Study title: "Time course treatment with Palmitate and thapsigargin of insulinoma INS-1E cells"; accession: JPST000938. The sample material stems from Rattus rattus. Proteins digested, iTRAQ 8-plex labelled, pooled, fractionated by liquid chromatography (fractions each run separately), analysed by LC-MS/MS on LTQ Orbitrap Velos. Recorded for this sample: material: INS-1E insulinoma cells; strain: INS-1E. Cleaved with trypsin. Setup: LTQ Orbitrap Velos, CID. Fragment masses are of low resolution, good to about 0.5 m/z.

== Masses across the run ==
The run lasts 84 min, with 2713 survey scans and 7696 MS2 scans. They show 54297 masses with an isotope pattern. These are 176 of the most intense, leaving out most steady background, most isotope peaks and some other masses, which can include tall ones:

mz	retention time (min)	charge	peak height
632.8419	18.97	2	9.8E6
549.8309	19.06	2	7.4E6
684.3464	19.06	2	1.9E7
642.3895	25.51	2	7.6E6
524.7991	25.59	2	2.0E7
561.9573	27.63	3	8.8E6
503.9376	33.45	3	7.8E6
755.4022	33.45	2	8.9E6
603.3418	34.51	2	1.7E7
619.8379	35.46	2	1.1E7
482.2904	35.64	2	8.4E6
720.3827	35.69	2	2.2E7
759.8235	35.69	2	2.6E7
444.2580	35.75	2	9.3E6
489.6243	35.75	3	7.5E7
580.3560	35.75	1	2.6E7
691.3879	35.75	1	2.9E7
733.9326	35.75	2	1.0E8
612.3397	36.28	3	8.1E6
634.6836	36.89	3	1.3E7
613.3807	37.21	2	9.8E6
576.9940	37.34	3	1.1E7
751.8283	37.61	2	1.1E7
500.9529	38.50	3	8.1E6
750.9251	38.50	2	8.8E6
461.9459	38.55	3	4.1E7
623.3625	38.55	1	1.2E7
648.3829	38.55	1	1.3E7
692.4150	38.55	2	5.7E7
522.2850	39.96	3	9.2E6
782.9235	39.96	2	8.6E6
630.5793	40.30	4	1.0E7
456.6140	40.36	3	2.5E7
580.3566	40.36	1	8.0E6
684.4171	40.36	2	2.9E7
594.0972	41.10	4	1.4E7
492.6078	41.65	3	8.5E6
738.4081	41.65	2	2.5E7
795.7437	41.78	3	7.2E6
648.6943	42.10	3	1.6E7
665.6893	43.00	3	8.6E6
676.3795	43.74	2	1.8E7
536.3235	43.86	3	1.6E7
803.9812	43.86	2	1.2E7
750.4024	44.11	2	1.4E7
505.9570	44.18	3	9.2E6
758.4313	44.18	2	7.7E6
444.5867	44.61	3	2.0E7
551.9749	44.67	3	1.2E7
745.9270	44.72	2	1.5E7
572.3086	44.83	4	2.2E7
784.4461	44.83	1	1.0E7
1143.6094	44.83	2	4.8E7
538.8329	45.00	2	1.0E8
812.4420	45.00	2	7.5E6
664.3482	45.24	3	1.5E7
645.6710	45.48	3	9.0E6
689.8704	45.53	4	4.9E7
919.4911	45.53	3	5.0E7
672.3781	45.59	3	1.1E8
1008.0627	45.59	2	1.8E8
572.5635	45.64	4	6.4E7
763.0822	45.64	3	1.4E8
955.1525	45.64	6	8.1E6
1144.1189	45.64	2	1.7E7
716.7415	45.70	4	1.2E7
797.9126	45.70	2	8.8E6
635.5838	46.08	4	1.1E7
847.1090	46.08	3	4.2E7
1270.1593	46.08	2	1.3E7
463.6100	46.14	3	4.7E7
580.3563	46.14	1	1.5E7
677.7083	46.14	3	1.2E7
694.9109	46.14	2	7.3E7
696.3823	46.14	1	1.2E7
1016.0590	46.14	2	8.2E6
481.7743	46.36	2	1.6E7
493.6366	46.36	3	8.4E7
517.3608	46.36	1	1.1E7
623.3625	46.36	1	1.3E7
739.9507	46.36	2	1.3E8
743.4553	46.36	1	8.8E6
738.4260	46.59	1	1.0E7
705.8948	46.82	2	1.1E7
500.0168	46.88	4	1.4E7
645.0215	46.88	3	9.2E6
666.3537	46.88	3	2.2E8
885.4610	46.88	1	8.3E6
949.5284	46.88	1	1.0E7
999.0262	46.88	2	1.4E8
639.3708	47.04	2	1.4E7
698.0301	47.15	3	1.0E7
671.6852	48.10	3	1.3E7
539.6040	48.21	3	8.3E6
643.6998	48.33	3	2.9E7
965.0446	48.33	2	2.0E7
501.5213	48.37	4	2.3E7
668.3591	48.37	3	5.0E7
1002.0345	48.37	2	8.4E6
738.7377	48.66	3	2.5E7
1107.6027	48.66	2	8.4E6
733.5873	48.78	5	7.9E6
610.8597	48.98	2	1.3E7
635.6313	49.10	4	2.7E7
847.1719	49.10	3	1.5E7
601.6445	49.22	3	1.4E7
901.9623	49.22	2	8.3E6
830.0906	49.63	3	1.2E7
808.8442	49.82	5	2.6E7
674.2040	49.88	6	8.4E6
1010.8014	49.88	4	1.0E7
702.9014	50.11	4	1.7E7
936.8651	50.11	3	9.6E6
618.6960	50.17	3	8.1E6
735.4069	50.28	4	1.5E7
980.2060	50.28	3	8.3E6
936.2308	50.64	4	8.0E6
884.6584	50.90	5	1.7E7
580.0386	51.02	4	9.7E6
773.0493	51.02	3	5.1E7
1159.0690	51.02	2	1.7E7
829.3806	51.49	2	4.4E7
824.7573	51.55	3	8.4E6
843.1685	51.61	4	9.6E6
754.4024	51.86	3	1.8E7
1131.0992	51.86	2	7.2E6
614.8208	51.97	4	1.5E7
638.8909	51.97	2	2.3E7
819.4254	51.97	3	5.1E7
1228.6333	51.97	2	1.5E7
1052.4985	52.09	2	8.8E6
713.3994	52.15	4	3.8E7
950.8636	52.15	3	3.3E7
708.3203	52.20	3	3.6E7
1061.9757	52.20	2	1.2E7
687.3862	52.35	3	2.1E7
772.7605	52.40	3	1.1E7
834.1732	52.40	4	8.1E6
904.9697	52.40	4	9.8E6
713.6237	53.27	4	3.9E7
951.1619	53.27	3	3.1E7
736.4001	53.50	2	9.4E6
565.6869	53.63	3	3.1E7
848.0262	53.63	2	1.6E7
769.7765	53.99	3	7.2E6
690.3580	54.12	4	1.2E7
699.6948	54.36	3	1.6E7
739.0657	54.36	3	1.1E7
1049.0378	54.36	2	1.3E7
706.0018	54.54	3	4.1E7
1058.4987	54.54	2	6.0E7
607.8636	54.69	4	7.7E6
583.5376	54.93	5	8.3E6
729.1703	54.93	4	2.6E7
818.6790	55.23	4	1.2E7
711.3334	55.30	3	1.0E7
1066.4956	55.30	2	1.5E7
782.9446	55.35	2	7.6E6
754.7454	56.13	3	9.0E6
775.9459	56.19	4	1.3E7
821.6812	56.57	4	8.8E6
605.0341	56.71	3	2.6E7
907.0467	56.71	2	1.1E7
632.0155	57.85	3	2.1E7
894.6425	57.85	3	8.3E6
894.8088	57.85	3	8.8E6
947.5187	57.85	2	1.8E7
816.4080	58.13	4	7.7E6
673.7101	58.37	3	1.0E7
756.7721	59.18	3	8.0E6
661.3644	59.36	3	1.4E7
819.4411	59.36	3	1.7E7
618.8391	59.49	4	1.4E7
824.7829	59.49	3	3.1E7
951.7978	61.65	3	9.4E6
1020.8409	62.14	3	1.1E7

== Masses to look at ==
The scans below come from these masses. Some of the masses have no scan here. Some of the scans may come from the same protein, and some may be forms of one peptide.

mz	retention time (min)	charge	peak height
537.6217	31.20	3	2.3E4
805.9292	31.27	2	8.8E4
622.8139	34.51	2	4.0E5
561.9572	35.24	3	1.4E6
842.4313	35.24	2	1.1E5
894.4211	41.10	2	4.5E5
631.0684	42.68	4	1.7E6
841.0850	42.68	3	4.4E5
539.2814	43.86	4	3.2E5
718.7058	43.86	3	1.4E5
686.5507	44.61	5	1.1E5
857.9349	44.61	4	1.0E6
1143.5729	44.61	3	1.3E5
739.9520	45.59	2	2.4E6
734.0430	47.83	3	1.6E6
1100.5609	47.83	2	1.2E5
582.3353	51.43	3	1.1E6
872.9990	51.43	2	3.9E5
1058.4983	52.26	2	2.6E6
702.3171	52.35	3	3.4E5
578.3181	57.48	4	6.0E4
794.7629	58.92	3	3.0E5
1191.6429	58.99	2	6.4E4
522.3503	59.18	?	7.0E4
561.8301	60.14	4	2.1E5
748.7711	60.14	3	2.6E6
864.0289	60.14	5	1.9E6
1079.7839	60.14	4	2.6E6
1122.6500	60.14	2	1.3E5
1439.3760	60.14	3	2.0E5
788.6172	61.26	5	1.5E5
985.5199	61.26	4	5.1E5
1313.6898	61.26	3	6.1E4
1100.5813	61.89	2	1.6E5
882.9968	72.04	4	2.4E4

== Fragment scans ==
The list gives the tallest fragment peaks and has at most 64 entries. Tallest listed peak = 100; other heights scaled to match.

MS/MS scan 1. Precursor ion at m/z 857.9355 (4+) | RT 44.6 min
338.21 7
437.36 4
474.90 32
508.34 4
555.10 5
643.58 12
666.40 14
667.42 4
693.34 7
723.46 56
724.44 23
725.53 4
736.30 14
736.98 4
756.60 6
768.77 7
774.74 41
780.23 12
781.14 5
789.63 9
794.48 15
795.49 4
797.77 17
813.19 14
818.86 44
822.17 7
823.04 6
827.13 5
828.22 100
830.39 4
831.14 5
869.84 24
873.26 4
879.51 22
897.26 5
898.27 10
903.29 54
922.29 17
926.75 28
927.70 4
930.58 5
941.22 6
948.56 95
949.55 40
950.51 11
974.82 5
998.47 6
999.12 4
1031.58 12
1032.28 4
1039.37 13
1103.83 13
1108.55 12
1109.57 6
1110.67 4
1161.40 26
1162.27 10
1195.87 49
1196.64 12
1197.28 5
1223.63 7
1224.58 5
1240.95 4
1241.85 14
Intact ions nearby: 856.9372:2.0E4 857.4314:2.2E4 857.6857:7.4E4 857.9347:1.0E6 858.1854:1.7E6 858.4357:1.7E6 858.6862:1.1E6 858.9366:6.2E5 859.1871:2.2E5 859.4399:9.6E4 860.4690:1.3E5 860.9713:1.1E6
Peaks accounted for: y2 = 338.21; y3 = 437.36; y4 = 508.34; y6 = 666.40; y7 = 723.46; y8 = 794.48; y10 = 948.56; y10++ = 474.90; y11 = 1108.55; y12 = 1223.63; y15++ = 789.63; y18++ = 903.29; b8++ = 643.58; b10++ = 756.60; b11++ = 813.19; b12++ = 869.84; b13++ = 898.27; b14++ = 926.75; b16++ = 1039.37; b17++ = 1103.83; b17+++ = 736.30; b18++ = 1161.40; b18+++ = 774.74; b19+++ = 828.22; b21+++ = 879.51; b27+++ = 1031.58; y10-H2O = 930.58; y6 13C = 667.42; y7 13C = 724.44; y8 13C = 795.49; y10 13C = 949.55; y11 13C = 1109.57; y12 13C = 1224.58
Leading candidate: [iTRAQ8plex]-ARPREELEPELLGGPQEDC[Carbamidomethyl]PGAGGTAVYR - 99%
Protein: Low-density lipoprotein receptor-related protein 11 (Lrp11, F1M753, Rattus norvegicus)

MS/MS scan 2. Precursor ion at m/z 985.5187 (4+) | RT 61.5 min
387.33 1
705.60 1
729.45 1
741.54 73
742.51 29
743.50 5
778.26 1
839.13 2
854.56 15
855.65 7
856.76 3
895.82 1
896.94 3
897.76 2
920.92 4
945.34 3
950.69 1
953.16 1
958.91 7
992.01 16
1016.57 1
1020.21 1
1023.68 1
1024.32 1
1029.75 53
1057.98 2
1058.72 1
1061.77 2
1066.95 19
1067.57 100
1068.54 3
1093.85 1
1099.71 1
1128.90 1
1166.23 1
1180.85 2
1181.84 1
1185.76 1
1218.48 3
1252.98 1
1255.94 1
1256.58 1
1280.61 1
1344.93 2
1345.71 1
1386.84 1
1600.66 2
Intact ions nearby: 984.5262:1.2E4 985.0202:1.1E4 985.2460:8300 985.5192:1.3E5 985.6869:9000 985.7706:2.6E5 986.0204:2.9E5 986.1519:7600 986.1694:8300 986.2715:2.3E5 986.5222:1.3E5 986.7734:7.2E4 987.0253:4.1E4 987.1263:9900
Peaks accounted for: y6 = 741.54; y7 = 854.56; b14++ = 945.34; b22+++ = 896.94; b23+++ = 920.92; b24+++ = 958.91; y6 13C = 742.51; y7 13C = 855.65
Leading candidate: [iTRAQ8plex]-M[Oxidation]VFHPEREGGSEIVAATAQEVEANVLIPQEVLR - 90%
Protein: Paternally-expressed gene 3 protein (Peg3, A0A8I5Y6D0, Rattus norvegicus)

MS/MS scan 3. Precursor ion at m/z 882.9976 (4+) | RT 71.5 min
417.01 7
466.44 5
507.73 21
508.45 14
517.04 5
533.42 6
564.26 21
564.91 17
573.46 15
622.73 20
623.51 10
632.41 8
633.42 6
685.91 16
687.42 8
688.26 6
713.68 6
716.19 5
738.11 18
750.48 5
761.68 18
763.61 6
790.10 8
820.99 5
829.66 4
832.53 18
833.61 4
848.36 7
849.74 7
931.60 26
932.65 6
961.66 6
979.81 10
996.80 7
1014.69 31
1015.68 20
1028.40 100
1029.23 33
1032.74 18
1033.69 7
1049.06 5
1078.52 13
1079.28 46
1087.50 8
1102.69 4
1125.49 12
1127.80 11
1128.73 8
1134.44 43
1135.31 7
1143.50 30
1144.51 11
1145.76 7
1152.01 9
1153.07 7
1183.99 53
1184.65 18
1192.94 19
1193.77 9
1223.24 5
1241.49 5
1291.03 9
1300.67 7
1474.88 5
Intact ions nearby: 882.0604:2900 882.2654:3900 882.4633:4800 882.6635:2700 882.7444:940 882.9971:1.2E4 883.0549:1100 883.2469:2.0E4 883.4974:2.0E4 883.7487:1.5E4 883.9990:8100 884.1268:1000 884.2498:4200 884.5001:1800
Peaks accounted for: y18++ = 979.81; y19++ = 1028.40; y19+++ = 685.91; y20++ = 1078.52; y21++ = 1143.50; y22++ = 1192.94; b2 = 533.42; b3 = 632.41; b4 = 761.68; b5 = 832.53; b6 = 931.60; b7 = 1032.74; b8 = 1145.76; b8++ = 573.46; b11 = 1474.88; b11++ = 738.11; y21-H2O++ = 1134.44; y22-H2O++ = 1183.99; y24-H2O++ = 1291.03; b7-H2O = 1014.69; b8-H2O = 1127.80; b5 13C = 833.61; b6 13C = 932.65; b7-H2O 13C = 1015.68; b7 13C = 1033.69; b8-H2O 13C = 1128.73
Leading candidate: [iTRAQ8plex]-EVVEAVTIVETPPM[Oxidation]VVVGIVGYVETPRGLR - 90%
Protein: Large ribosomal subunit protein uL3 (Rpl3, P21531, Rattus norvegicus)

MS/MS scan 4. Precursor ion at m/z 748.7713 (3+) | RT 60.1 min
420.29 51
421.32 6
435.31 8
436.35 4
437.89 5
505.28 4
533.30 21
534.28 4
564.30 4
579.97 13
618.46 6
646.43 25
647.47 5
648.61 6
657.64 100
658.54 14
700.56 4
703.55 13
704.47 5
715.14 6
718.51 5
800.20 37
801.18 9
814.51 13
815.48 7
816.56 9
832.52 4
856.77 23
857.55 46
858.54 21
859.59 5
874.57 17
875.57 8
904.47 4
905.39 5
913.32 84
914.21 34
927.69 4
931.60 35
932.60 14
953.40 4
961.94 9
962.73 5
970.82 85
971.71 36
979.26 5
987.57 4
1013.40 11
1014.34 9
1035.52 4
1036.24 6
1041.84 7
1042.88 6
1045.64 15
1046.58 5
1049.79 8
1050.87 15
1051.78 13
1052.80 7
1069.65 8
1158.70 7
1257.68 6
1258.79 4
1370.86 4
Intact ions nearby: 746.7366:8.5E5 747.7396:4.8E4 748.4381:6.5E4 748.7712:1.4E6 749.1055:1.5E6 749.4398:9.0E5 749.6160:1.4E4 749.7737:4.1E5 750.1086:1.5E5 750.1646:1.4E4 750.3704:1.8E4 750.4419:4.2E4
Peaks accounted for: y3 = 435.31; y4 = 564.30; y7 = 874.57; y7++ = 437.89; y8 = 987.57; y11++ = 657.64; y12++ = 715.14; y14++ = 800.20; y15++ = 856.77; y16++ = 913.32; b1 = 420.29; b2 = 533.30; b3 = 646.43; b4 = 703.55; b5 = 816.56; b6 = 931.60; b7 = 1045.64; b8 = 1158.70; b8++ = 579.97; b9 = 1257.68; b10 = 1370.86; b15++ = 979.26; y7-NH3 = 857.55; y9-NH3 = 1069.65; a2 = 505.28; a3 = 618.46; b1 13C = 421.32; b2 13C = 534.28; b3 13C = 647.47; b4 13C = 704.47; y7-NH3 13C = 858.54; y7 13C = 875.57; b6 13C = 932.60; b7 13C = 1046.58; b9 13C = 1258.79
Leading candidate: [iTRAQ8plex]-DLIGIDNLVIPGREFIR - 99%
Protein: FERM, ARHGEF and pleckstrin domain-containing protein 1 (Farp1, F1LYQ8, Rattus norvegicus)

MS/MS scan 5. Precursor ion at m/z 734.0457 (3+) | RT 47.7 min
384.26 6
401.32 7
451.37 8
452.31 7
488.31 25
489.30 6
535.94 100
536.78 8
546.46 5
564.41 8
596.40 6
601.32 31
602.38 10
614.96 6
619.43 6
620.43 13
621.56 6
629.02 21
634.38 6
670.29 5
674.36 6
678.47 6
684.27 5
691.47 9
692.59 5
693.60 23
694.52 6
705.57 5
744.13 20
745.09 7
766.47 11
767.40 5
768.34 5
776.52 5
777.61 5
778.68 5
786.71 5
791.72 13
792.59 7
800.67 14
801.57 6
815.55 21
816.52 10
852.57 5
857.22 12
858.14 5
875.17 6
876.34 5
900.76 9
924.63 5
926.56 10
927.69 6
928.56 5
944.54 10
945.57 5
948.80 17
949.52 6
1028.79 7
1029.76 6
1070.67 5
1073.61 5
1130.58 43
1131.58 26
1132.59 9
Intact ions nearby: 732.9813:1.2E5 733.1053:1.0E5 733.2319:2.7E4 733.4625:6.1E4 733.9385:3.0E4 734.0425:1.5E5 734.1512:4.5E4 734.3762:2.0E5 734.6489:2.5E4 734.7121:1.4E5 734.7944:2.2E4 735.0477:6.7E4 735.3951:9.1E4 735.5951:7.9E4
Peaks accounted for: y3 = 401.32; y4 = 488.31; y5 = 601.32; y7 = 815.55; y8 = 944.54; y9 = 1073.61; y10 = 1130.58; b6 = 1070.67; b6++ = 535.94; b8++ = 629.02; b9++ = 693.60; b10++ = 744.13; b11++ = 800.67; b12++ = 857.22; b13++ = 900.76; y3-NH3 = 384.26; y8-H2O = 926.56; b3-NH3 = 678.47; y4 13C = 489.30; y5 13C = 602.38; y7 13C = 816.52; y8-H2O 13C = 927.69; y8 13C = 945.57; y10 13C = 1131.58
Leading candidate: [iTRAQ8plex]-FRSPYDGEETLLSPER - 99%
Protein: Queuine tRNA-ribosyltransferase catalytic subunit 1 (Qtrt1, Q4QR99, Rattus norvegicus)

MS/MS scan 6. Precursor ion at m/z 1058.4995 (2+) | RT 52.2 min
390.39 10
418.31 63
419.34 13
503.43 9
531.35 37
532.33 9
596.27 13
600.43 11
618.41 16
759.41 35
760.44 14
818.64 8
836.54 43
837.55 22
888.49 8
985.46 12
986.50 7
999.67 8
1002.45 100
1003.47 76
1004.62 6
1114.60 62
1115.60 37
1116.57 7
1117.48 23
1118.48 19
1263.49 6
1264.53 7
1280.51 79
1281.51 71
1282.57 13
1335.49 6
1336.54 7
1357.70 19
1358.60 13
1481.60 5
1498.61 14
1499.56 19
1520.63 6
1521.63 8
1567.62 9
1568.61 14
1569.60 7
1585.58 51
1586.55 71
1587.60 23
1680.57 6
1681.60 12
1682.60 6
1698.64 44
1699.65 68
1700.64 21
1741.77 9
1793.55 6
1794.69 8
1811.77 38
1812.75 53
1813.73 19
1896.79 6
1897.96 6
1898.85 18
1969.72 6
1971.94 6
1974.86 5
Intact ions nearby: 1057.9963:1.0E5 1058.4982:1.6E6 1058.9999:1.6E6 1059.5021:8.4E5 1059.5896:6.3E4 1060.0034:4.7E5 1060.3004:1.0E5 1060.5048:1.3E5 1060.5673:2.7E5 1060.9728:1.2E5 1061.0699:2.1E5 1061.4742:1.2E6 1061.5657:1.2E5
Peaks accounted for: nothing assigned
Leading candidate: unassigned

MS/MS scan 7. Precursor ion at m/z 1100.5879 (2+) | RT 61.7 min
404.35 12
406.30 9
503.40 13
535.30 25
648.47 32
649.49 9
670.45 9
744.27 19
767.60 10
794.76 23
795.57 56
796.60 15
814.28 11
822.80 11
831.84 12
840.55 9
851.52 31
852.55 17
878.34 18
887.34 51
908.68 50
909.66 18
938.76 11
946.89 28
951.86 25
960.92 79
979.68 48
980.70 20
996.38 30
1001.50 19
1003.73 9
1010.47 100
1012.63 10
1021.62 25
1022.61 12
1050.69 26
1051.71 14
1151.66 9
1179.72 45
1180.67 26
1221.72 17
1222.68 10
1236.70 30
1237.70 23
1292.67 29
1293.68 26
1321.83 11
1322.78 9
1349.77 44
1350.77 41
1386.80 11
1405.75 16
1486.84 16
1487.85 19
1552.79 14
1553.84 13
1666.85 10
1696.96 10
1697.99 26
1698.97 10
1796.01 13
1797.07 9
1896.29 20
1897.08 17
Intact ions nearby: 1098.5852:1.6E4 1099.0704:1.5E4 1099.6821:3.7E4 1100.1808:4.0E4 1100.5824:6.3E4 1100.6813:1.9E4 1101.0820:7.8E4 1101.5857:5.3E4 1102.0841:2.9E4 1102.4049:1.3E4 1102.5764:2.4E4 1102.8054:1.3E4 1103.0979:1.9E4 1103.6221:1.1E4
Peaks accounted for: y7 = 851.52; y9 = 1021.62; y11 = 1221.72; y12 = 1292.67; y13 = 1405.75; y14 = 1552.79; b1 = 406.30; b2 = 535.30; b3 = 648.47; b4 = 795.57; b5 = 908.68; b6 = 979.68; b7 = 1050.69; b8 = 1179.72; b9 = 1236.70; b10 = 1349.77; b11 = 1486.84; b12++ = 794.76; b14++ = 887.34; b15++ = 960.92; a4 = 767.60; a10 = 1321.83; b3 13C = 649.49; b4 13C = 796.60; y7 13C = 852.55; b5 13C = 909.66; b6 13C = 980.70; y9 13C = 1022.61; b7 13C = 1051.71; b8 13C = 1180.67; y11 13C = 1222.68; b9 13C = 1237.70; y12 13C = 1293.68; b10 13C = 1350.77; y14 13C = 1553.84
Leading candidate: [iTRAQ8plex]-TELFIAAEGIHTGQFVY - 90%
Protein: Large ribosomal subunit protein uL2 (Rpl8, P62919, Rattus norvegicus)

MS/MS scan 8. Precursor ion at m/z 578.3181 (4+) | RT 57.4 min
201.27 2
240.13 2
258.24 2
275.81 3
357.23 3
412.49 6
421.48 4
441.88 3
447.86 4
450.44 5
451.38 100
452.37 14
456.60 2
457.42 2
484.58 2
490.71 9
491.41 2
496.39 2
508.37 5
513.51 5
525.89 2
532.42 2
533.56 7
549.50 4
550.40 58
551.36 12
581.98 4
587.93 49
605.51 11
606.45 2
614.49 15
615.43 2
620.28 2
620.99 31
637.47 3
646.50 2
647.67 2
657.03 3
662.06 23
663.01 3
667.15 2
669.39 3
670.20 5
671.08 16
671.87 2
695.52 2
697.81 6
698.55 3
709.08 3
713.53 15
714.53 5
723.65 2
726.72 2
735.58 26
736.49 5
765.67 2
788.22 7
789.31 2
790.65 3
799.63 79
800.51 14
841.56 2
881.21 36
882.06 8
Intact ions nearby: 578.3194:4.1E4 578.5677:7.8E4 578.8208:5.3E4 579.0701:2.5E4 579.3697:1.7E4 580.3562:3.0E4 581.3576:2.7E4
Peaks accounted for: y1 = 451.38; y2 = 550.40; y3 = 713.53; y4 = 841.56; b8++ = 614.49; b9++ = 671.08; b10++ = 735.58; b12++ = 881.21; b8-H2O++ = 605.51; b9-H2O++ = 662.06; b11++ or b4 = 799.63; y1 13C = 452.37; y2 13C = 551.36; y3 13C = 714.53
Leading candidate: [iTRAQ8plex]-N[Deamidated]HQNLLDSLEQYVK[iTRAQ8plex] - 50%; [iTRAQ8plex]-NHQN[Deamidated]LLDSLEQYVK[iTRAQ8plex] - 35%
Protein: ubiquitinyl hydrolase 1 (Usp9x, A0A0G2K2C7, Rattus norvegicus)

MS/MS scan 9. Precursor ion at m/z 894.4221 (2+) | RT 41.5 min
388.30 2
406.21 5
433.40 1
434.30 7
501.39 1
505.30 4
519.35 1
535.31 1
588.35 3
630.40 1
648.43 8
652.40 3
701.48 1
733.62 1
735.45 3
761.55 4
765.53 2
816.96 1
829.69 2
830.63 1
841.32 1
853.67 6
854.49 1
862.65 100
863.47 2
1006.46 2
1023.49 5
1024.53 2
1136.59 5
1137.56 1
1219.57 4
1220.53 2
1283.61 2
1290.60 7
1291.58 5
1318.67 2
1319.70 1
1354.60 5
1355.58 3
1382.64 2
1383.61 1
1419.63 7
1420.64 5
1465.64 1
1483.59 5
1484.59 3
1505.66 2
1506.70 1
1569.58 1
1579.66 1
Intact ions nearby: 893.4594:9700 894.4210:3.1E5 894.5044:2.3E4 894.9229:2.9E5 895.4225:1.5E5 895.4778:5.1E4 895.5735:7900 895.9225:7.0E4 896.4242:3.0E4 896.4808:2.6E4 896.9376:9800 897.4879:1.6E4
Peaks accounted for: y3 = 406.21; y4 = 535.31; y5 = 648.43; y6 = 735.45; y8 = 1023.49; y9 = 1136.59; y11 = 1354.60; b1 = 434.30; b2 = 505.30; b3 = 652.40; y8 13C = 1024.53; y9 13C = 1137.56; y11 13C = 1355.58
Leading candidate: [iTRAQ8plex]-EAM[Oxidation]IQC[Carbamidomethyl]SLEAC[Carbamidomethyl]R - 99%
Protein: Solute carrier family 4 member 1 adaptor protein (Slc4a1ap, A0A8I6A1K0, Rattus norvegicus)

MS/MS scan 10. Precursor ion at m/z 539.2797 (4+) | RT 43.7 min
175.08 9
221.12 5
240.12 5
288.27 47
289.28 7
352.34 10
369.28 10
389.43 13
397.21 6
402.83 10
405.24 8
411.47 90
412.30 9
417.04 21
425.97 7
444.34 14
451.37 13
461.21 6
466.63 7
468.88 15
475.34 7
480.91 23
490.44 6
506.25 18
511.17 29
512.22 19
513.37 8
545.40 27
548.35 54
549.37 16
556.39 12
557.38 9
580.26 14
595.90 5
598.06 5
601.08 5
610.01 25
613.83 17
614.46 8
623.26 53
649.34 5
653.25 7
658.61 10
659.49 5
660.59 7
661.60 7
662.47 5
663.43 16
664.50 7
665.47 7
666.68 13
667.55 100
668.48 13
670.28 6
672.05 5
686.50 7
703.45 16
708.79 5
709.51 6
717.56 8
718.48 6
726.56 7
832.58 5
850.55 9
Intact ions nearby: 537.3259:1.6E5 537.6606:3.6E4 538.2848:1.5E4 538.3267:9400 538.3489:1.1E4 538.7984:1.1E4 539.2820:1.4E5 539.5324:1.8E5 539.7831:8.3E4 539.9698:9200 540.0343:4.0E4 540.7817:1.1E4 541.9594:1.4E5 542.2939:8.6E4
Peaks accounted for: y1 = 175.08; y2 = 288.27; y6++ = 411.47; y7++ = 468.88; y9++ = 598.06; y11++ = 726.56; b1 = 461.21; b3 = 703.45; b3++ = 352.34; b4 = 832.58; b5++ = 480.91; b6++ = 545.40; b7++ = 610.01; b8++ = 667.55; b11+++ = 580.26; b12+++ = 623.26; b3-NH3 = 686.50; b4++ or y3 = 417.04; b2-H2O or y4-NH3 = 556.39
Leading candidate: [iTRAQ8plex]-RLEEQEEDTFRELR - 99%
Protein: ATPase family AAA domain-containing protein 2 (Atad2, A0A8I5ZNS1, Rattus norvegicus)

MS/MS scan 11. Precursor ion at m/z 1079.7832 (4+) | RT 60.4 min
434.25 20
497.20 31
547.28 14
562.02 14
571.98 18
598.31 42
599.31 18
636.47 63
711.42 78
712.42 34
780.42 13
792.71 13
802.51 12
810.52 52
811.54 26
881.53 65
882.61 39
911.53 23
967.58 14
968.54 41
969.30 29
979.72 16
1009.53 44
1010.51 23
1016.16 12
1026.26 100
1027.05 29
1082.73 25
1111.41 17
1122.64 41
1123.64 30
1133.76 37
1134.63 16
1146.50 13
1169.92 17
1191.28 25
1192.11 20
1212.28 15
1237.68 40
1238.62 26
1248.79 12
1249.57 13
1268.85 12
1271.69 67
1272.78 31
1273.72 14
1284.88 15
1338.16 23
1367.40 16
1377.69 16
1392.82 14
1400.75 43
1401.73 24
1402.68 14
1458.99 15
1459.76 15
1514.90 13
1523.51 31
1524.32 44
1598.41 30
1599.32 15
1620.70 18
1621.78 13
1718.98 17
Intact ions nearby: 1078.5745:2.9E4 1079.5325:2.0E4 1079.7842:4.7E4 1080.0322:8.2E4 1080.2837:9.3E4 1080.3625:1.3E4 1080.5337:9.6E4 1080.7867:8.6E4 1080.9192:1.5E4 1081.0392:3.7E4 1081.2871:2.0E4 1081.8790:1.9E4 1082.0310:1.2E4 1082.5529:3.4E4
Peaks accounted for: y4 = 497.20; y5 = 598.31; y6 = 711.42; y7 = 810.52; y8 = 881.53; y9 = 1009.53; y10 = 1122.64; y10++ = 562.02; y11 = 1237.68; y12 = 1400.75; y14 = 1620.70; y20++ = 1133.76; y21++ = 1191.28; y22++ = 1248.79; y27++ = 1523.51; y27+++ = 1016.16; b1 = 434.25; b2 = 547.28; b3 = 979.72; b4++ = 571.98; b5 = 1271.69; b5++ = 636.47; b11++ = 968.54; b12++ = 1026.26; b13++ = 1082.73; b14++ = 1111.41; b17++ = 1268.85; b20++ = 1458.99; y5 13C = 599.31; y6 13C = 712.42; y7 13C = 811.54; y8 13C = 882.61; y9 13C = 1010.51; y10 13C = 1123.64; y11 13C = 1238.62; b5 13C = 1272.78; y12 13C = 1401.73; y14 13C = 1621.78
Leading candidate: [iTRAQ8plex]-EIK[iTRAQ8plex]YEPFSFADDIGSNNC[Carbamidomethyl]GYYDLQAVLTHQGR - 99%
Protein: Ubiquitin carboxyl-terminal hydrolase (Usp14, Q5U2N2, Rattus norvegicus)

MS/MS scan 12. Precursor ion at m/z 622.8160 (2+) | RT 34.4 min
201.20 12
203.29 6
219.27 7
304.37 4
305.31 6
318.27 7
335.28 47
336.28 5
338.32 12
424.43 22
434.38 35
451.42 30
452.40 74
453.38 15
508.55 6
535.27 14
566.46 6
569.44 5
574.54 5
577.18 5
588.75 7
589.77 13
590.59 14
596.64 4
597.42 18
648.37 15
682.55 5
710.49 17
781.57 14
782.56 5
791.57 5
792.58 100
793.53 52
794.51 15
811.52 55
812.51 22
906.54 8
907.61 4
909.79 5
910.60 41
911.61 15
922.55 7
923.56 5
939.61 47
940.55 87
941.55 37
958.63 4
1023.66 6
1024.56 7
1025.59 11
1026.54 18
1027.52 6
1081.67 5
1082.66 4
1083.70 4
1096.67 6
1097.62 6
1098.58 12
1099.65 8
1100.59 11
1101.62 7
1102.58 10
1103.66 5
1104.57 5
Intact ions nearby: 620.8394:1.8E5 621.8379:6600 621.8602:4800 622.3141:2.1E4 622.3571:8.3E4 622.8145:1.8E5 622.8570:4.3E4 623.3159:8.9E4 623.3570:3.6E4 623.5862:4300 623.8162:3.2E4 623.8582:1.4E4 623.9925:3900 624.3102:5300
Peaks accounted for: y2 = 335.28; y4 = 535.27; y5 = 648.37; y6 = 811.52; b1 = 434.38; b2 = 597.42; b3 = 710.49; b4 = 781.57; b5 = 910.60; y2-NH3 = 318.27; a2 = 569.44; a3 = 682.55; b4 13C = 782.56; y6 13C = 812.51; b5 13C = 911.61
Leading candidate: [iTRAQ8plex]-EYLAEC[Carbamidomethyl]R - 95%
Protein: Paternally-expressed gene 3 protein (Peg3, A0A8I5Y6D0, Rattus norvegicus)

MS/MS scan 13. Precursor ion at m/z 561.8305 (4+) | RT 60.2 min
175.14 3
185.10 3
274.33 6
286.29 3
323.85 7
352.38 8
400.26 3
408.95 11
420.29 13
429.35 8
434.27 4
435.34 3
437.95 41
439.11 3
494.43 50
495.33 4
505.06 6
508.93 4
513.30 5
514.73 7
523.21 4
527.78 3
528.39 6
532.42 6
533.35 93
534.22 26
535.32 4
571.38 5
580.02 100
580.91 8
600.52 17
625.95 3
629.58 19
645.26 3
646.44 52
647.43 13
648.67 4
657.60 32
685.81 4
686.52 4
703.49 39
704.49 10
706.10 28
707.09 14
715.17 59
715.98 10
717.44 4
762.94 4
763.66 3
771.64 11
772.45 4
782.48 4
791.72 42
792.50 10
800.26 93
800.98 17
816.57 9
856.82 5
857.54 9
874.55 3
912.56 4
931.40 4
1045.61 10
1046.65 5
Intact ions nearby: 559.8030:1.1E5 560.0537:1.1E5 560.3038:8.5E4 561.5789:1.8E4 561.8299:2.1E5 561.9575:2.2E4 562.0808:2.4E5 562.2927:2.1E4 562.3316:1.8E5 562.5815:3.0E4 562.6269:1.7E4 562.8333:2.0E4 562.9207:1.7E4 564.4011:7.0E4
The same neutral mass as scan 4, in a different charge state and at about the same time. Recurring here: scan 4's b5, b7, b8++, y7, y7++, y11++, y12++ and y14++.
Peaks accounted for: y1 = 175.14; y7 = 874.55; y7++ = 437.95; y8++ = 494.43; y10++ = 600.52; y11++ = 657.60; y12++ = 715.17; y13++ = 771.64; y14++ = 800.26; b1 = 420.29; b2 = 533.35; b3 = 646.44; b4 = 703.49; b4++ = 352.38; b5 = 816.57; b5++ = 408.95; b7 = 1045.61; b8++ = 580.02; b9++ = 629.58; y7-NH3 = 857.54; y12-H2O++ = 706.10; b2 13C = 534.22; b3 13C = 647.43; b4 13C = 704.49; b7 13C = 1046.65
Leading candidate: [iTRAQ8plex]-DLIGIDNLVIPGREFIR - 99%
Protein: FERM, ARHGEF and pleckstrin domain-containing protein 1 (Farp1, F1LYQ8, Rattus norvegicus)

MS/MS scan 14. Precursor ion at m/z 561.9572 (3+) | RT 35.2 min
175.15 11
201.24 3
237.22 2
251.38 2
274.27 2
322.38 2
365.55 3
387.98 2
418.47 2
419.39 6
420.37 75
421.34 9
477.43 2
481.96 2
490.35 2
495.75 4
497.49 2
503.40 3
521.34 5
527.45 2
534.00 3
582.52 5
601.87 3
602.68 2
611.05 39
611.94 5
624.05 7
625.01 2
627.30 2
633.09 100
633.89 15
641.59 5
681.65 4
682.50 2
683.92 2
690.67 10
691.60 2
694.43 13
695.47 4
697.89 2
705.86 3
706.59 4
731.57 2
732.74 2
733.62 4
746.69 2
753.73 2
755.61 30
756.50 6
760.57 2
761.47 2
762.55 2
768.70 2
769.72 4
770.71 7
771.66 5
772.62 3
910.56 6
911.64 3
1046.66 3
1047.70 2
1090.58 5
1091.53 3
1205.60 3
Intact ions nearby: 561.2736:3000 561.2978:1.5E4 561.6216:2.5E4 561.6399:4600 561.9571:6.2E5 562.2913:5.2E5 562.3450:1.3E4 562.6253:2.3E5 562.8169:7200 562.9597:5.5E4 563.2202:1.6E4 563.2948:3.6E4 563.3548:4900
Peaks accounted for: y1 = 175.15; y4 = 490.35; y5++ = 274.27; y6 = 694.43; y8 = 910.56; y9++ = 534.00; y10++ = 582.52; y11++ = 633.09; b1 = 420.37; b2 = 521.34; b6++ = 495.75; b9++ = 641.59; b11++ = 755.61; b2-H2O = 503.40; b1 13C = 421.34; y6 13C = 695.47; y8 13C = 911.64
Leading candidate: [iTRAQ8plex]-DTPRSEFGSLDR - 99%
Protein: MIA SH3 domain ER export factor 3 (Mia3, A0ABK0LMS4, Rattus norvegicus)

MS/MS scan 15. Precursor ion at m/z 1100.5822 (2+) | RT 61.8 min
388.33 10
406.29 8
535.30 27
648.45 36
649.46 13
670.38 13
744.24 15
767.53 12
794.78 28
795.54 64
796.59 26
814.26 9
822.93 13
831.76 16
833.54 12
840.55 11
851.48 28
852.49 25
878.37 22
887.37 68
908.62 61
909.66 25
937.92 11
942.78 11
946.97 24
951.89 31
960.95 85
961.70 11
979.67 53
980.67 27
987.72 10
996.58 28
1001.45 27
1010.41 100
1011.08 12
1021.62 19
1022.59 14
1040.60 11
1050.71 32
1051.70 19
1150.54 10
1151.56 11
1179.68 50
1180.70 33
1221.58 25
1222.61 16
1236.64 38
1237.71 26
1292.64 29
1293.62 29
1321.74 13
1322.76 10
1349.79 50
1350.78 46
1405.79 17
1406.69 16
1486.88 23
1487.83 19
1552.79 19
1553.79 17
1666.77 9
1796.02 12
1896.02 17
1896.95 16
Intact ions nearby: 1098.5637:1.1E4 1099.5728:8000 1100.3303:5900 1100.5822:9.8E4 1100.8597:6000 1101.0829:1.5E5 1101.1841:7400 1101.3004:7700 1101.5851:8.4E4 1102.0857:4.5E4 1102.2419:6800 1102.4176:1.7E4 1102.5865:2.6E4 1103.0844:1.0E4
The same precursor as scan 7 and at about the same time. Shared peaks include that scan's b11, b14++, y7, y9, y11, y12, y13 and y14.
Peaks accounted for: y7 = 851.48; y9 = 1021.62; y10 = 1150.54; y11 = 1221.58; y12 = 1292.64; y13 = 1405.79; y14 = 1552.79; b1 = 406.29; b2 = 535.30; b3 = 648.45; b4 = 795.54; b5 = 908.62; b6 = 979.67; b7 = 1050.71; b8 = 1179.68; b9 = 1236.64; b10 = 1349.79; b11 = 1486.88; b14++ = 887.37; b16++ = 1010.41; b6-H2O = 961.70; a4 = 767.53; y15++ or y7-H2O = 833.54; b3 13C = 649.46; b4 13C = 796.59; b5 13C = 909.66; b6 13C = 980.67; y9 13C = 1022.59; b7 13C = 1051.70; b8 13C = 1180.70; y11 13C = 1222.61; b9 13C = 1237.71; y12 13C = 1293.62; b10 13C = 1350.78; y13 13C = 1406.69; b11 13C = 1487.83; y14 13C = 1553.79
Leading candidate: [iTRAQ8plex]-TELFIAAEGIHTGQFVY - 99%
Protein: Large ribosomal subunit protein uL2 (Rpl8, P62919, Rattus norvegicus)

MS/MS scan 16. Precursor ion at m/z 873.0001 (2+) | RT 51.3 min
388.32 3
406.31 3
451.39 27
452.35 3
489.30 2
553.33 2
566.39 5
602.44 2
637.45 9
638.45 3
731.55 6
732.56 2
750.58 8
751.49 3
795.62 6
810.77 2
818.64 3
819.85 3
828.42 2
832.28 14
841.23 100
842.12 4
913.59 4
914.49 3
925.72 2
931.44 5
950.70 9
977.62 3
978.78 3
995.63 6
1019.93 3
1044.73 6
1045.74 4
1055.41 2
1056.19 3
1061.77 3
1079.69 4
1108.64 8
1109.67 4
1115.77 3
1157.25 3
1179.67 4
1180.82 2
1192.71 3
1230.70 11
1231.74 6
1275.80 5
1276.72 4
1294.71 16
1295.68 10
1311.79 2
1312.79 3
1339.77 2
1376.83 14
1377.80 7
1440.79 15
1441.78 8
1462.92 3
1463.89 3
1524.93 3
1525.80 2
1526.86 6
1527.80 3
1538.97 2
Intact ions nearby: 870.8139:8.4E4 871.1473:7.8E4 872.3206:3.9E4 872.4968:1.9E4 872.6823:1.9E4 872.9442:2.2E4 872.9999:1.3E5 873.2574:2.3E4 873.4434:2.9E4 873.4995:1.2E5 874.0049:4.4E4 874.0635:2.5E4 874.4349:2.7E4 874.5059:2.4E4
Peaks accounted for: y1 = 451.39; y2 = 566.39; y3 = 637.45; y4 = 750.58; y6 = 950.70; y7 = 1079.69; y8 = 1192.71; y9 = 1339.77; b1 = 406.31; b2 = 553.33; b4 = 795.62; b6 = 995.63; b7 = 1108.64; b8 = 1179.67; b9 = 1294.71; y7-H2O = 1061.77; b6-H2O = 977.62; y1 13C = 452.35; y4 13C = 751.49; b7 13C = 1109.67; b8 13C = 1180.82; b9 13C = 1295.68
Leading candidate: [iTRAQ8plex]-TM[Oxidation]LESLIADK[iTRAQ8plex] - 99%
Protein: Cytoplasmic FMR1-interacting protein (Cyfip1, A0ABK0LKV3, Rattus norvegicus)

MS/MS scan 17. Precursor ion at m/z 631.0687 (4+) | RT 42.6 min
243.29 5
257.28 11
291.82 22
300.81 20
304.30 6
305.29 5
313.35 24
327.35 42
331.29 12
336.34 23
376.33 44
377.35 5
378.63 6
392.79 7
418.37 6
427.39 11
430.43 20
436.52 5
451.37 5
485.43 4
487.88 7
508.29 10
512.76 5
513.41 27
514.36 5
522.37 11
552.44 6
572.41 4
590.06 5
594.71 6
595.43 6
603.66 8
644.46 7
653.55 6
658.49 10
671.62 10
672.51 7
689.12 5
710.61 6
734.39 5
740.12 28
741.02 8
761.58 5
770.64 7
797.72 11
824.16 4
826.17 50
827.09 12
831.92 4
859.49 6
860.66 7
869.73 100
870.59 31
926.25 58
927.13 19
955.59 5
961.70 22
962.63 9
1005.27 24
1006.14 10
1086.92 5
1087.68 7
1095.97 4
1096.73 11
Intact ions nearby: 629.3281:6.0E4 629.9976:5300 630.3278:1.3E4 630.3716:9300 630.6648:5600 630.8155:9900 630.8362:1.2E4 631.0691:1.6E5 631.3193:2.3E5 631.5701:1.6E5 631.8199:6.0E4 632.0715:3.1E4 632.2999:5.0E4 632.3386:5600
Peaks accounted for: y2 = 331.29; y7 = 859.49; y7++ = 430.43; y9++ = 552.44; y11++ = 658.49; y12++ = 740.12; y13++ = 797.72; y14++ = 826.17; y15++ = 869.73; y16++ = 926.25; y17++ = 961.70; y18++ = 1005.27; b1 = 376.33; b2 = 513.41; b2++ = 257.28; b3++ = 300.81; b4 = 671.62; b4++ = 336.34; b6++ = 436.52; b8++ = 522.37; b13++ = 831.92; y2-H2O = 313.35; a2 = 485.43; a3 = 572.41; b1 13C = 377.35; b2 13C = 514.36
Leading candidate: [iTRAQ8plex]-AHSALSGDYVIEDVQGEDRR - 99%
Protein: eEF1A lysine and N-terminal methyltransferase (Mettl13, A0A8I5ZV13, Rattus norvegicus)

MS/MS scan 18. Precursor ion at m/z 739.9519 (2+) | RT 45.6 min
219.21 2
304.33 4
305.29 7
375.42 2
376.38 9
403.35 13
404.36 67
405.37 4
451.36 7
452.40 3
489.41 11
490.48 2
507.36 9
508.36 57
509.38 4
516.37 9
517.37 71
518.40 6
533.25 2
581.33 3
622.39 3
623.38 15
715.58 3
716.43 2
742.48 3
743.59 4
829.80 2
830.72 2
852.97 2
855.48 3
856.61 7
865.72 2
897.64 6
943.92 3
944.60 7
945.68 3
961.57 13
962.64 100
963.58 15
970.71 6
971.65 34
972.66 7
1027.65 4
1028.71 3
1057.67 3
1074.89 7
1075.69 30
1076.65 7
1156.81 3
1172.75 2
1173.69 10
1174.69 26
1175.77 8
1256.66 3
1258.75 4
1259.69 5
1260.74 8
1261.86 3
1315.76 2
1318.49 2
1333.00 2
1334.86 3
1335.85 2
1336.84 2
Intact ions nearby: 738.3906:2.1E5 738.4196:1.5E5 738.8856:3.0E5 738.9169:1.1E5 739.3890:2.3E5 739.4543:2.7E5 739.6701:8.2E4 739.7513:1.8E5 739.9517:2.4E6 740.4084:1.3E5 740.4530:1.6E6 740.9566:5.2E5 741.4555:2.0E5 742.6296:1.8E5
Peaks accounted for: nothing assigned
Leading candidate: not identified

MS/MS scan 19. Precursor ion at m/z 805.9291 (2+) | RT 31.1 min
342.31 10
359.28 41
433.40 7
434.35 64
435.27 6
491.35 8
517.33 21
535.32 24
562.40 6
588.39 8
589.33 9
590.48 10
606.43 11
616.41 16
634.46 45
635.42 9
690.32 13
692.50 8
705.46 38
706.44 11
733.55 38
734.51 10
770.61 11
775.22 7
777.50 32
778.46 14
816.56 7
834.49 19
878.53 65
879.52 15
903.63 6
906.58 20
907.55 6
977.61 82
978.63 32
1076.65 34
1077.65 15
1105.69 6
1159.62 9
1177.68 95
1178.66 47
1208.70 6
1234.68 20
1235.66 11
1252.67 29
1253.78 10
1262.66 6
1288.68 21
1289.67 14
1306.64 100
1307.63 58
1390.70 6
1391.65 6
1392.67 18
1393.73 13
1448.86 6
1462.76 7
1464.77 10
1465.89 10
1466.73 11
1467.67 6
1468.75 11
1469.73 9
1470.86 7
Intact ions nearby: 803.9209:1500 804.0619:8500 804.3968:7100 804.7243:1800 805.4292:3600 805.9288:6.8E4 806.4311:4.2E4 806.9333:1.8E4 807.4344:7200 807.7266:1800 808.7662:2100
Peaks accounted for: y3 = 359.28; y5 = 589.33; y6 = 690.32; y7 = 777.50; y8 = 878.53; y9 = 977.61; y10 = 1076.65; y11 = 1177.68; b1 = 434.35; b2 = 535.32; b3 = 634.46; b4 = 733.55; b5 = 834.49; b9 = 1252.67; y3-NH3 = 342.31; y11-H2O = 1159.62; b2-H2O = 517.33; b3-H2O = 616.41; b5-H2O = 816.56; b6-H2O = 903.63; b8-H2O = 1105.69; b9-H2O = 1234.68; a3 = 606.43; b1 13C = 435.27; b3 13C = 635.42; b4 13C = 734.51; y7 13C = 778.46; y8 13C = 879.52; y9 13C = 978.63; y10 13C = 1077.65; y11 13C = 1178.66; b9-H2O 13C = 1235.66; b9 13C = 1253.78
Leading candidate: [iTRAQ8plex]-ETVVTSTTEPSR - 99%
Protein: Glucosidase 2 subunit beta (Prkcsh, F7EM53, Rattus norvegicus)

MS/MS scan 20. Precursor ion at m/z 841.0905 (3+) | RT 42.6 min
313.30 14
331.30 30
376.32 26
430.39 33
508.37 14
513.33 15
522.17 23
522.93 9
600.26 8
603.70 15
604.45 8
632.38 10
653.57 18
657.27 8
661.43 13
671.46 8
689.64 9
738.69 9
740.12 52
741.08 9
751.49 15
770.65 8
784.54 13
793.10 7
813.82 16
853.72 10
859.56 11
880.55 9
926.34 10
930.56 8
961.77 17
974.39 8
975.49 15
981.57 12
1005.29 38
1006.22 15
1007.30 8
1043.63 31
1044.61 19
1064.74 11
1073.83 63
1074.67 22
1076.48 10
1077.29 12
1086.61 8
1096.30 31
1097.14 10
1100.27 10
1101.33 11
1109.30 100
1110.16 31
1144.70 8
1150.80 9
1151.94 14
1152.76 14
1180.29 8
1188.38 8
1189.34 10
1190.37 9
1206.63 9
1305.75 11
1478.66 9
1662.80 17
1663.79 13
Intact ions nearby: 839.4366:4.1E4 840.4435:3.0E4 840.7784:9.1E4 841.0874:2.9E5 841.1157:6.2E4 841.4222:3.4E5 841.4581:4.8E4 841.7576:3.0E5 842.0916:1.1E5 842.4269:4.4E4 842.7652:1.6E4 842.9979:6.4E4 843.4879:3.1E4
The same neutral mass as scan 17, in a different charge state and at about the same time. Shared peaks include that scan's b4, y2, y7, y7++, y12++, y16++, y17++ and y18++.
Peaks accounted for: y2 = 331.30; y5 = 632.38; y7 = 859.56; y7++ = 430.39; y12 = 1478.66; y12++ = 740.12; y16++ = 926.34; y17++ = 961.77; y18++ = 1005.29; y19++ = 1073.83; b1 = 376.32; b2 = 513.33; b4 = 671.46; b5 = 784.54; b8 = 1043.63; b9 = 1206.63; b10 = 1305.75; b10++ = 653.57; b13 = 1662.80; b18++ = 1096.30; y2-H2O = 313.30; y9-NH3 = 1086.61; y19-H2O++ = 1064.74; b8 13C = 1044.61; b13 13C = 1663.79
Leading candidate: [iTRAQ8plex]-AHSALSGDYVIEDVQGEDRR - 99%
Protein: eEF1A lysine and N-terminal methyltransferase (Mettl13, A0A8I5ZV13, Rattus norvegicus)

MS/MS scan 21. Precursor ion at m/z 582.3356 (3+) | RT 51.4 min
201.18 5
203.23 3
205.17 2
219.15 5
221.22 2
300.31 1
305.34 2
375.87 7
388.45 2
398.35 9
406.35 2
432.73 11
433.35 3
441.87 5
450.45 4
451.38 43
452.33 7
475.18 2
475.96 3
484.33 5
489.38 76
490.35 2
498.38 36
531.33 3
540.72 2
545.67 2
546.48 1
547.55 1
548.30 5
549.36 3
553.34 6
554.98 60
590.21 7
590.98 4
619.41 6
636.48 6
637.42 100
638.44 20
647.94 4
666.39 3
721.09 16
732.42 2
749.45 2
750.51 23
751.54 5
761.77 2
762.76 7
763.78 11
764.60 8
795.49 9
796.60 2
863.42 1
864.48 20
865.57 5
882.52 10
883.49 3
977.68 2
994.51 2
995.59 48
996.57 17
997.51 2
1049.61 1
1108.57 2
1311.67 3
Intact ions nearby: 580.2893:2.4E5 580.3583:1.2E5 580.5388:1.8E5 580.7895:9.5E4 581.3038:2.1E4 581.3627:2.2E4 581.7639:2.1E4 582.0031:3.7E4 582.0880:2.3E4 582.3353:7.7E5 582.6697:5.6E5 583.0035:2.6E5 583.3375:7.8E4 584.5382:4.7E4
Same neutral mass as scan 16, in a different charge state and at about the same time. Recurring here: that scan's b1, b2, b4, b6, b7, y1, y3 and y4.
Peaks accounted for: y1 = 451.38; y3 = 637.42; y4 = 750.51; y4++ = 375.87; y6++ = 475.96; b1 = 406.35; b2 = 553.34; b3 = 666.39; b4 = 795.49; b4++ = 398.35; b5 = 882.52; b5++ = 441.87; b6 = 995.59; b6++ = 498.38; b7 = 1108.57; b7++ = 554.98; b9++ = 647.94; y2-H2O = 548.30; y3-H2O = 619.41; y4-H2O = 732.42; y7-H2O++ = 531.33; b5-H2O = 864.48; b6-H2O++ = 489.38; b5-H2O++ or y5++ = 432.73; y1 13C = 452.33; y4 13C = 751.54; b4 13C = 796.60; b5-H2O 13C = 865.57; b5 13C = 883.49; b6 13C = 996.57
Leading candidate: [iTRAQ8plex]-TM[Oxidation]LESLIADK[iTRAQ8plex] - 99%
Protein: Cytoplasmic FMR1-interacting protein (Cyfip1, A0ABK0LKV3, Rattus norvegicus)

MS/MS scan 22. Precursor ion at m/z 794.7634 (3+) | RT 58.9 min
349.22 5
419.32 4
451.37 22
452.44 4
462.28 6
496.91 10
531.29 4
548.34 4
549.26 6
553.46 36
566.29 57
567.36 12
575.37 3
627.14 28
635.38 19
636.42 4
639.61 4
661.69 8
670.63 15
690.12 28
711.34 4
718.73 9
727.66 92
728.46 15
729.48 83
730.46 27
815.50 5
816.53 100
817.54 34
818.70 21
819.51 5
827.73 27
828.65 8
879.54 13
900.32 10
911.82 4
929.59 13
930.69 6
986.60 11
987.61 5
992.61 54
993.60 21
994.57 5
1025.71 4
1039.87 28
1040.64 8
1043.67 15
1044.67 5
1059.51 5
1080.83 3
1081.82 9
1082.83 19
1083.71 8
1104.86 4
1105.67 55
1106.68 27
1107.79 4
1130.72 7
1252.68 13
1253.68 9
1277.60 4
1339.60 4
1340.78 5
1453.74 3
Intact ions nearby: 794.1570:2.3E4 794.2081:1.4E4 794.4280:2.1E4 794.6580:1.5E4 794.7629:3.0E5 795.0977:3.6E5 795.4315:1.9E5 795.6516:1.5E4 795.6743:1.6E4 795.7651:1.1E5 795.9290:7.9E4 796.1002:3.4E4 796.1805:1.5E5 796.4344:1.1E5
Peaks accounted for: y1 = 451.37; y3 = 729.48; y4 = 816.53; y5 = 929.59; y6 = 986.60; y7 = 1043.67; y8 = 1130.72; y9 = 1277.60; y9++ = 639.61; b1 = 419.32; b3 = 635.38; b5 = 879.54; b6 = 992.61; b6++ = 496.91; b7 = 1105.67; b7++ = 553.46; b8 = 1252.68; b8++ = 627.14; b9++ = 670.63; b11 = 1453.74; b11++ = 727.66; b13++ = 827.73; y2-H2O = 548.34; y7-H2O = 1025.71; b9-H2O++ = 661.69; b10-H2O++ = 690.12; b11-H2O++ = 718.73; b14-H2O++ = 900.32; y2 or y8++ = 566.29; y1 13C = 452.44; b3 13C = 636.42; y3 13C = 730.46; y4 13C = 817.54; y5 13C = 930.69; y6 13C = 987.61; b6 13C = 993.60; y7 13C = 1044.67; b7 13C = 1106.68; b8 13C = 1253.68
Leading candidate: [iTRAQ8plex]-NSEPFIIFSGGLSYDK[iTRAQ8plex] - 99%
Protein: Syntaxin binding protein 5L (Stxbp5l, D3ZU84, Rattus norvegicus)

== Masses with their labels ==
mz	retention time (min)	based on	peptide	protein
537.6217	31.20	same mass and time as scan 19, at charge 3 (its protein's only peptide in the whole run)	[iTRAQ8plex]-ETVVTSTTEPSR	Prkcsh (rests on one peptide)
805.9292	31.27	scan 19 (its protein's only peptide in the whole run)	[iTRAQ8plex]-ETVVTSTTEPSR	Prkcsh (rests on one peptide)
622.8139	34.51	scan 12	[iTRAQ8plex]-EYLAEC[Carbamidomethyl]R	Peg3
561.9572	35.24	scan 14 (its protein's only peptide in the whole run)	[iTRAQ8plex]-DTPRSEFGSLDR	Mia3 (rests on one peptide)
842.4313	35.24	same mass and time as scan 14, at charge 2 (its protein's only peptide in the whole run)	[iTRAQ8plex]-DTPRSEFGSLDR	Mia3 (rests on one peptide)
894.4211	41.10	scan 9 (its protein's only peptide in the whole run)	[iTRAQ8plex]-EAM[Oxidation]IQC[Carbamidomethyl]SLEAC[Carbamidomethyl]R	Slc4a1ap (rests on one peptide)
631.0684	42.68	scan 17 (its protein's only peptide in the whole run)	[iTRAQ8plex]-AHSALSGDYVIEDVQGEDRR	Mettl13 (rests on one peptide)
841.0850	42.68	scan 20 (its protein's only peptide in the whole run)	[iTRAQ8plex]-AHSALSGDYVIEDVQGEDRR	Mettl13 (rests on one peptide)
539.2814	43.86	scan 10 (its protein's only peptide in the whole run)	[iTRAQ8plex]-RLEEQEEDTFRELR	Atad2 (rests on one peptide)
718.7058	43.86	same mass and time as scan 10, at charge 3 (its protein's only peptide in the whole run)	[iTRAQ8plex]-RLEEQEEDTFRELR	Atad2 (rests on one peptide)
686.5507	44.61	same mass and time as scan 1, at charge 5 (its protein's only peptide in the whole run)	[iTRAQ8plex]-ARPREELEPELLGGPQEDC[Carbamidomethyl]PGAGGTAVYR	Lrp11 (rests on one peptide)
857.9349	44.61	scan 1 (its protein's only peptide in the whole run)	[iTRAQ8plex]-ARPREELEPELLGGPQEDC[Carbamidomethyl]PGAGGTAVYR	Lrp11 (rests on one peptide)
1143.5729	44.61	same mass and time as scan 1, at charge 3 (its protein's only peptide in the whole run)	[iTRAQ8plex]-ARPREELEPELLGGPQEDC[Carbamidomethyl]PGAGGTAVYR	Lrp11 (rests on one peptide)
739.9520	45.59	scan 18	not assigned	-
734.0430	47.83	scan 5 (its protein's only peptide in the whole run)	[iTRAQ8plex]-FRSPYDGEETLLSPER	Qtrt1 (rests on one peptide)
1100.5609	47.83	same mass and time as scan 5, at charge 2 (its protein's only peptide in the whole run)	[iTRAQ8plex]-FRSPYDGEETLLSPER	Qtrt1 (rests on one peptide)
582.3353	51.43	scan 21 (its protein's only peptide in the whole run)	[iTRAQ8plex]-TM[Oxidation]LESLIADK[iTRAQ8plex]	Cyfip1 (rests on one peptide)
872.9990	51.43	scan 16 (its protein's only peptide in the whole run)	[iTRAQ8plex]-TM[Oxidation]LESLIADK[iTRAQ8plex]	Cyfip1 (rests on one peptide)
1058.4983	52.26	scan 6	not assigned	-
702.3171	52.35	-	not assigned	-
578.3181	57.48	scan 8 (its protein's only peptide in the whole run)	[iTRAQ8plex]-N[Deamidated]HQNLLDSLEQYVK[iTRAQ8plex] (site uncertain)	Usp9x (rests on one peptide)
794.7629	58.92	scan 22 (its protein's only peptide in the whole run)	[iTRAQ8plex]-NSEPFIIFSGGLSYDK[iTRAQ8plex]	Stxbp5l (rests on one peptide)
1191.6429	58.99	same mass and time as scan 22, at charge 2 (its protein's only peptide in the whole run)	[iTRAQ8plex]-NSEPFIIFSGGLSYDK[iTRAQ8plex]	Stxbp5l (rests on one peptide)
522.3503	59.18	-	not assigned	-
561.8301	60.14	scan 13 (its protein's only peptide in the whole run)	[iTRAQ8plex]-DLIGIDNLVIPGREFIR	Farp1 (rests on one peptide)
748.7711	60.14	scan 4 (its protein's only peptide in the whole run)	[iTRAQ8plex]-DLIGIDNLVIPGREFIR	Farp1 (rests on one peptide)
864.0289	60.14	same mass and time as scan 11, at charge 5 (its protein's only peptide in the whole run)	[iTRAQ8plex]-EIK[iTRAQ8plex]YEPFSFADDIGSNNC[Carbamidomethyl]GYYDLQAVLTHQGR	Usp14 (rests on one peptide)
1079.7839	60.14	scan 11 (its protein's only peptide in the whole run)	[iTRAQ8plex]-EIK[iTRAQ8plex]YEPFSFADDIGSNNC[Carbamidomethyl]GYYDLQAVLTHQGR	Usp14 (rests on one peptide)
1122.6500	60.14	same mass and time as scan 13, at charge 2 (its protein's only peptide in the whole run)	[iTRAQ8plex]-DLIGIDNLVIPGREFIR	Farp1 (rests on one peptide)
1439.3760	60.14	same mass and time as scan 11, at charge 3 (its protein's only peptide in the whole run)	[iTRAQ8plex]-EIK[iTRAQ8plex]YEPFSFADDIGSNNC[Carbamidomethyl]GYYDLQAVLTHQGR	Usp14 (rests on one peptide)
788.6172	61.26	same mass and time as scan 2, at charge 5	[iTRAQ8plex]-M[Oxidation]VFHPEREGGSEIVAATAQEVEANVLIPQEVLR	Peg3
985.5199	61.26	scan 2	[iTRAQ8plex]-M[Oxidation]VFHPEREGGSEIVAATAQEVEANVLIPQEVLR	Peg3
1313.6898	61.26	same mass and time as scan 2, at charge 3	[iTRAQ8plex]-M[Oxidation]VFHPEREGGSEIVAATAQEVEANVLIPQEVLR	Peg3
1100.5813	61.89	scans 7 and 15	[iTRAQ8plex]-TELFIAAEGIHTGQFVY	Rpl8
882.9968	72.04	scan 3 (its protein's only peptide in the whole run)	[iTRAQ8plex]-EVVEAVTIVETPPM[Oxidation]VVVGIVGYVETPRGLR	Rpl3 (rests on one peptide)

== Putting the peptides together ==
- Scans 2 and 12: 2 peptides of Paternally-expressed gene 3 protein (Peg3, A0A8I5Y6D0, Rattus norvegicus). These scans cover residues 484-490 and 1425-1457 of its 1660 residues.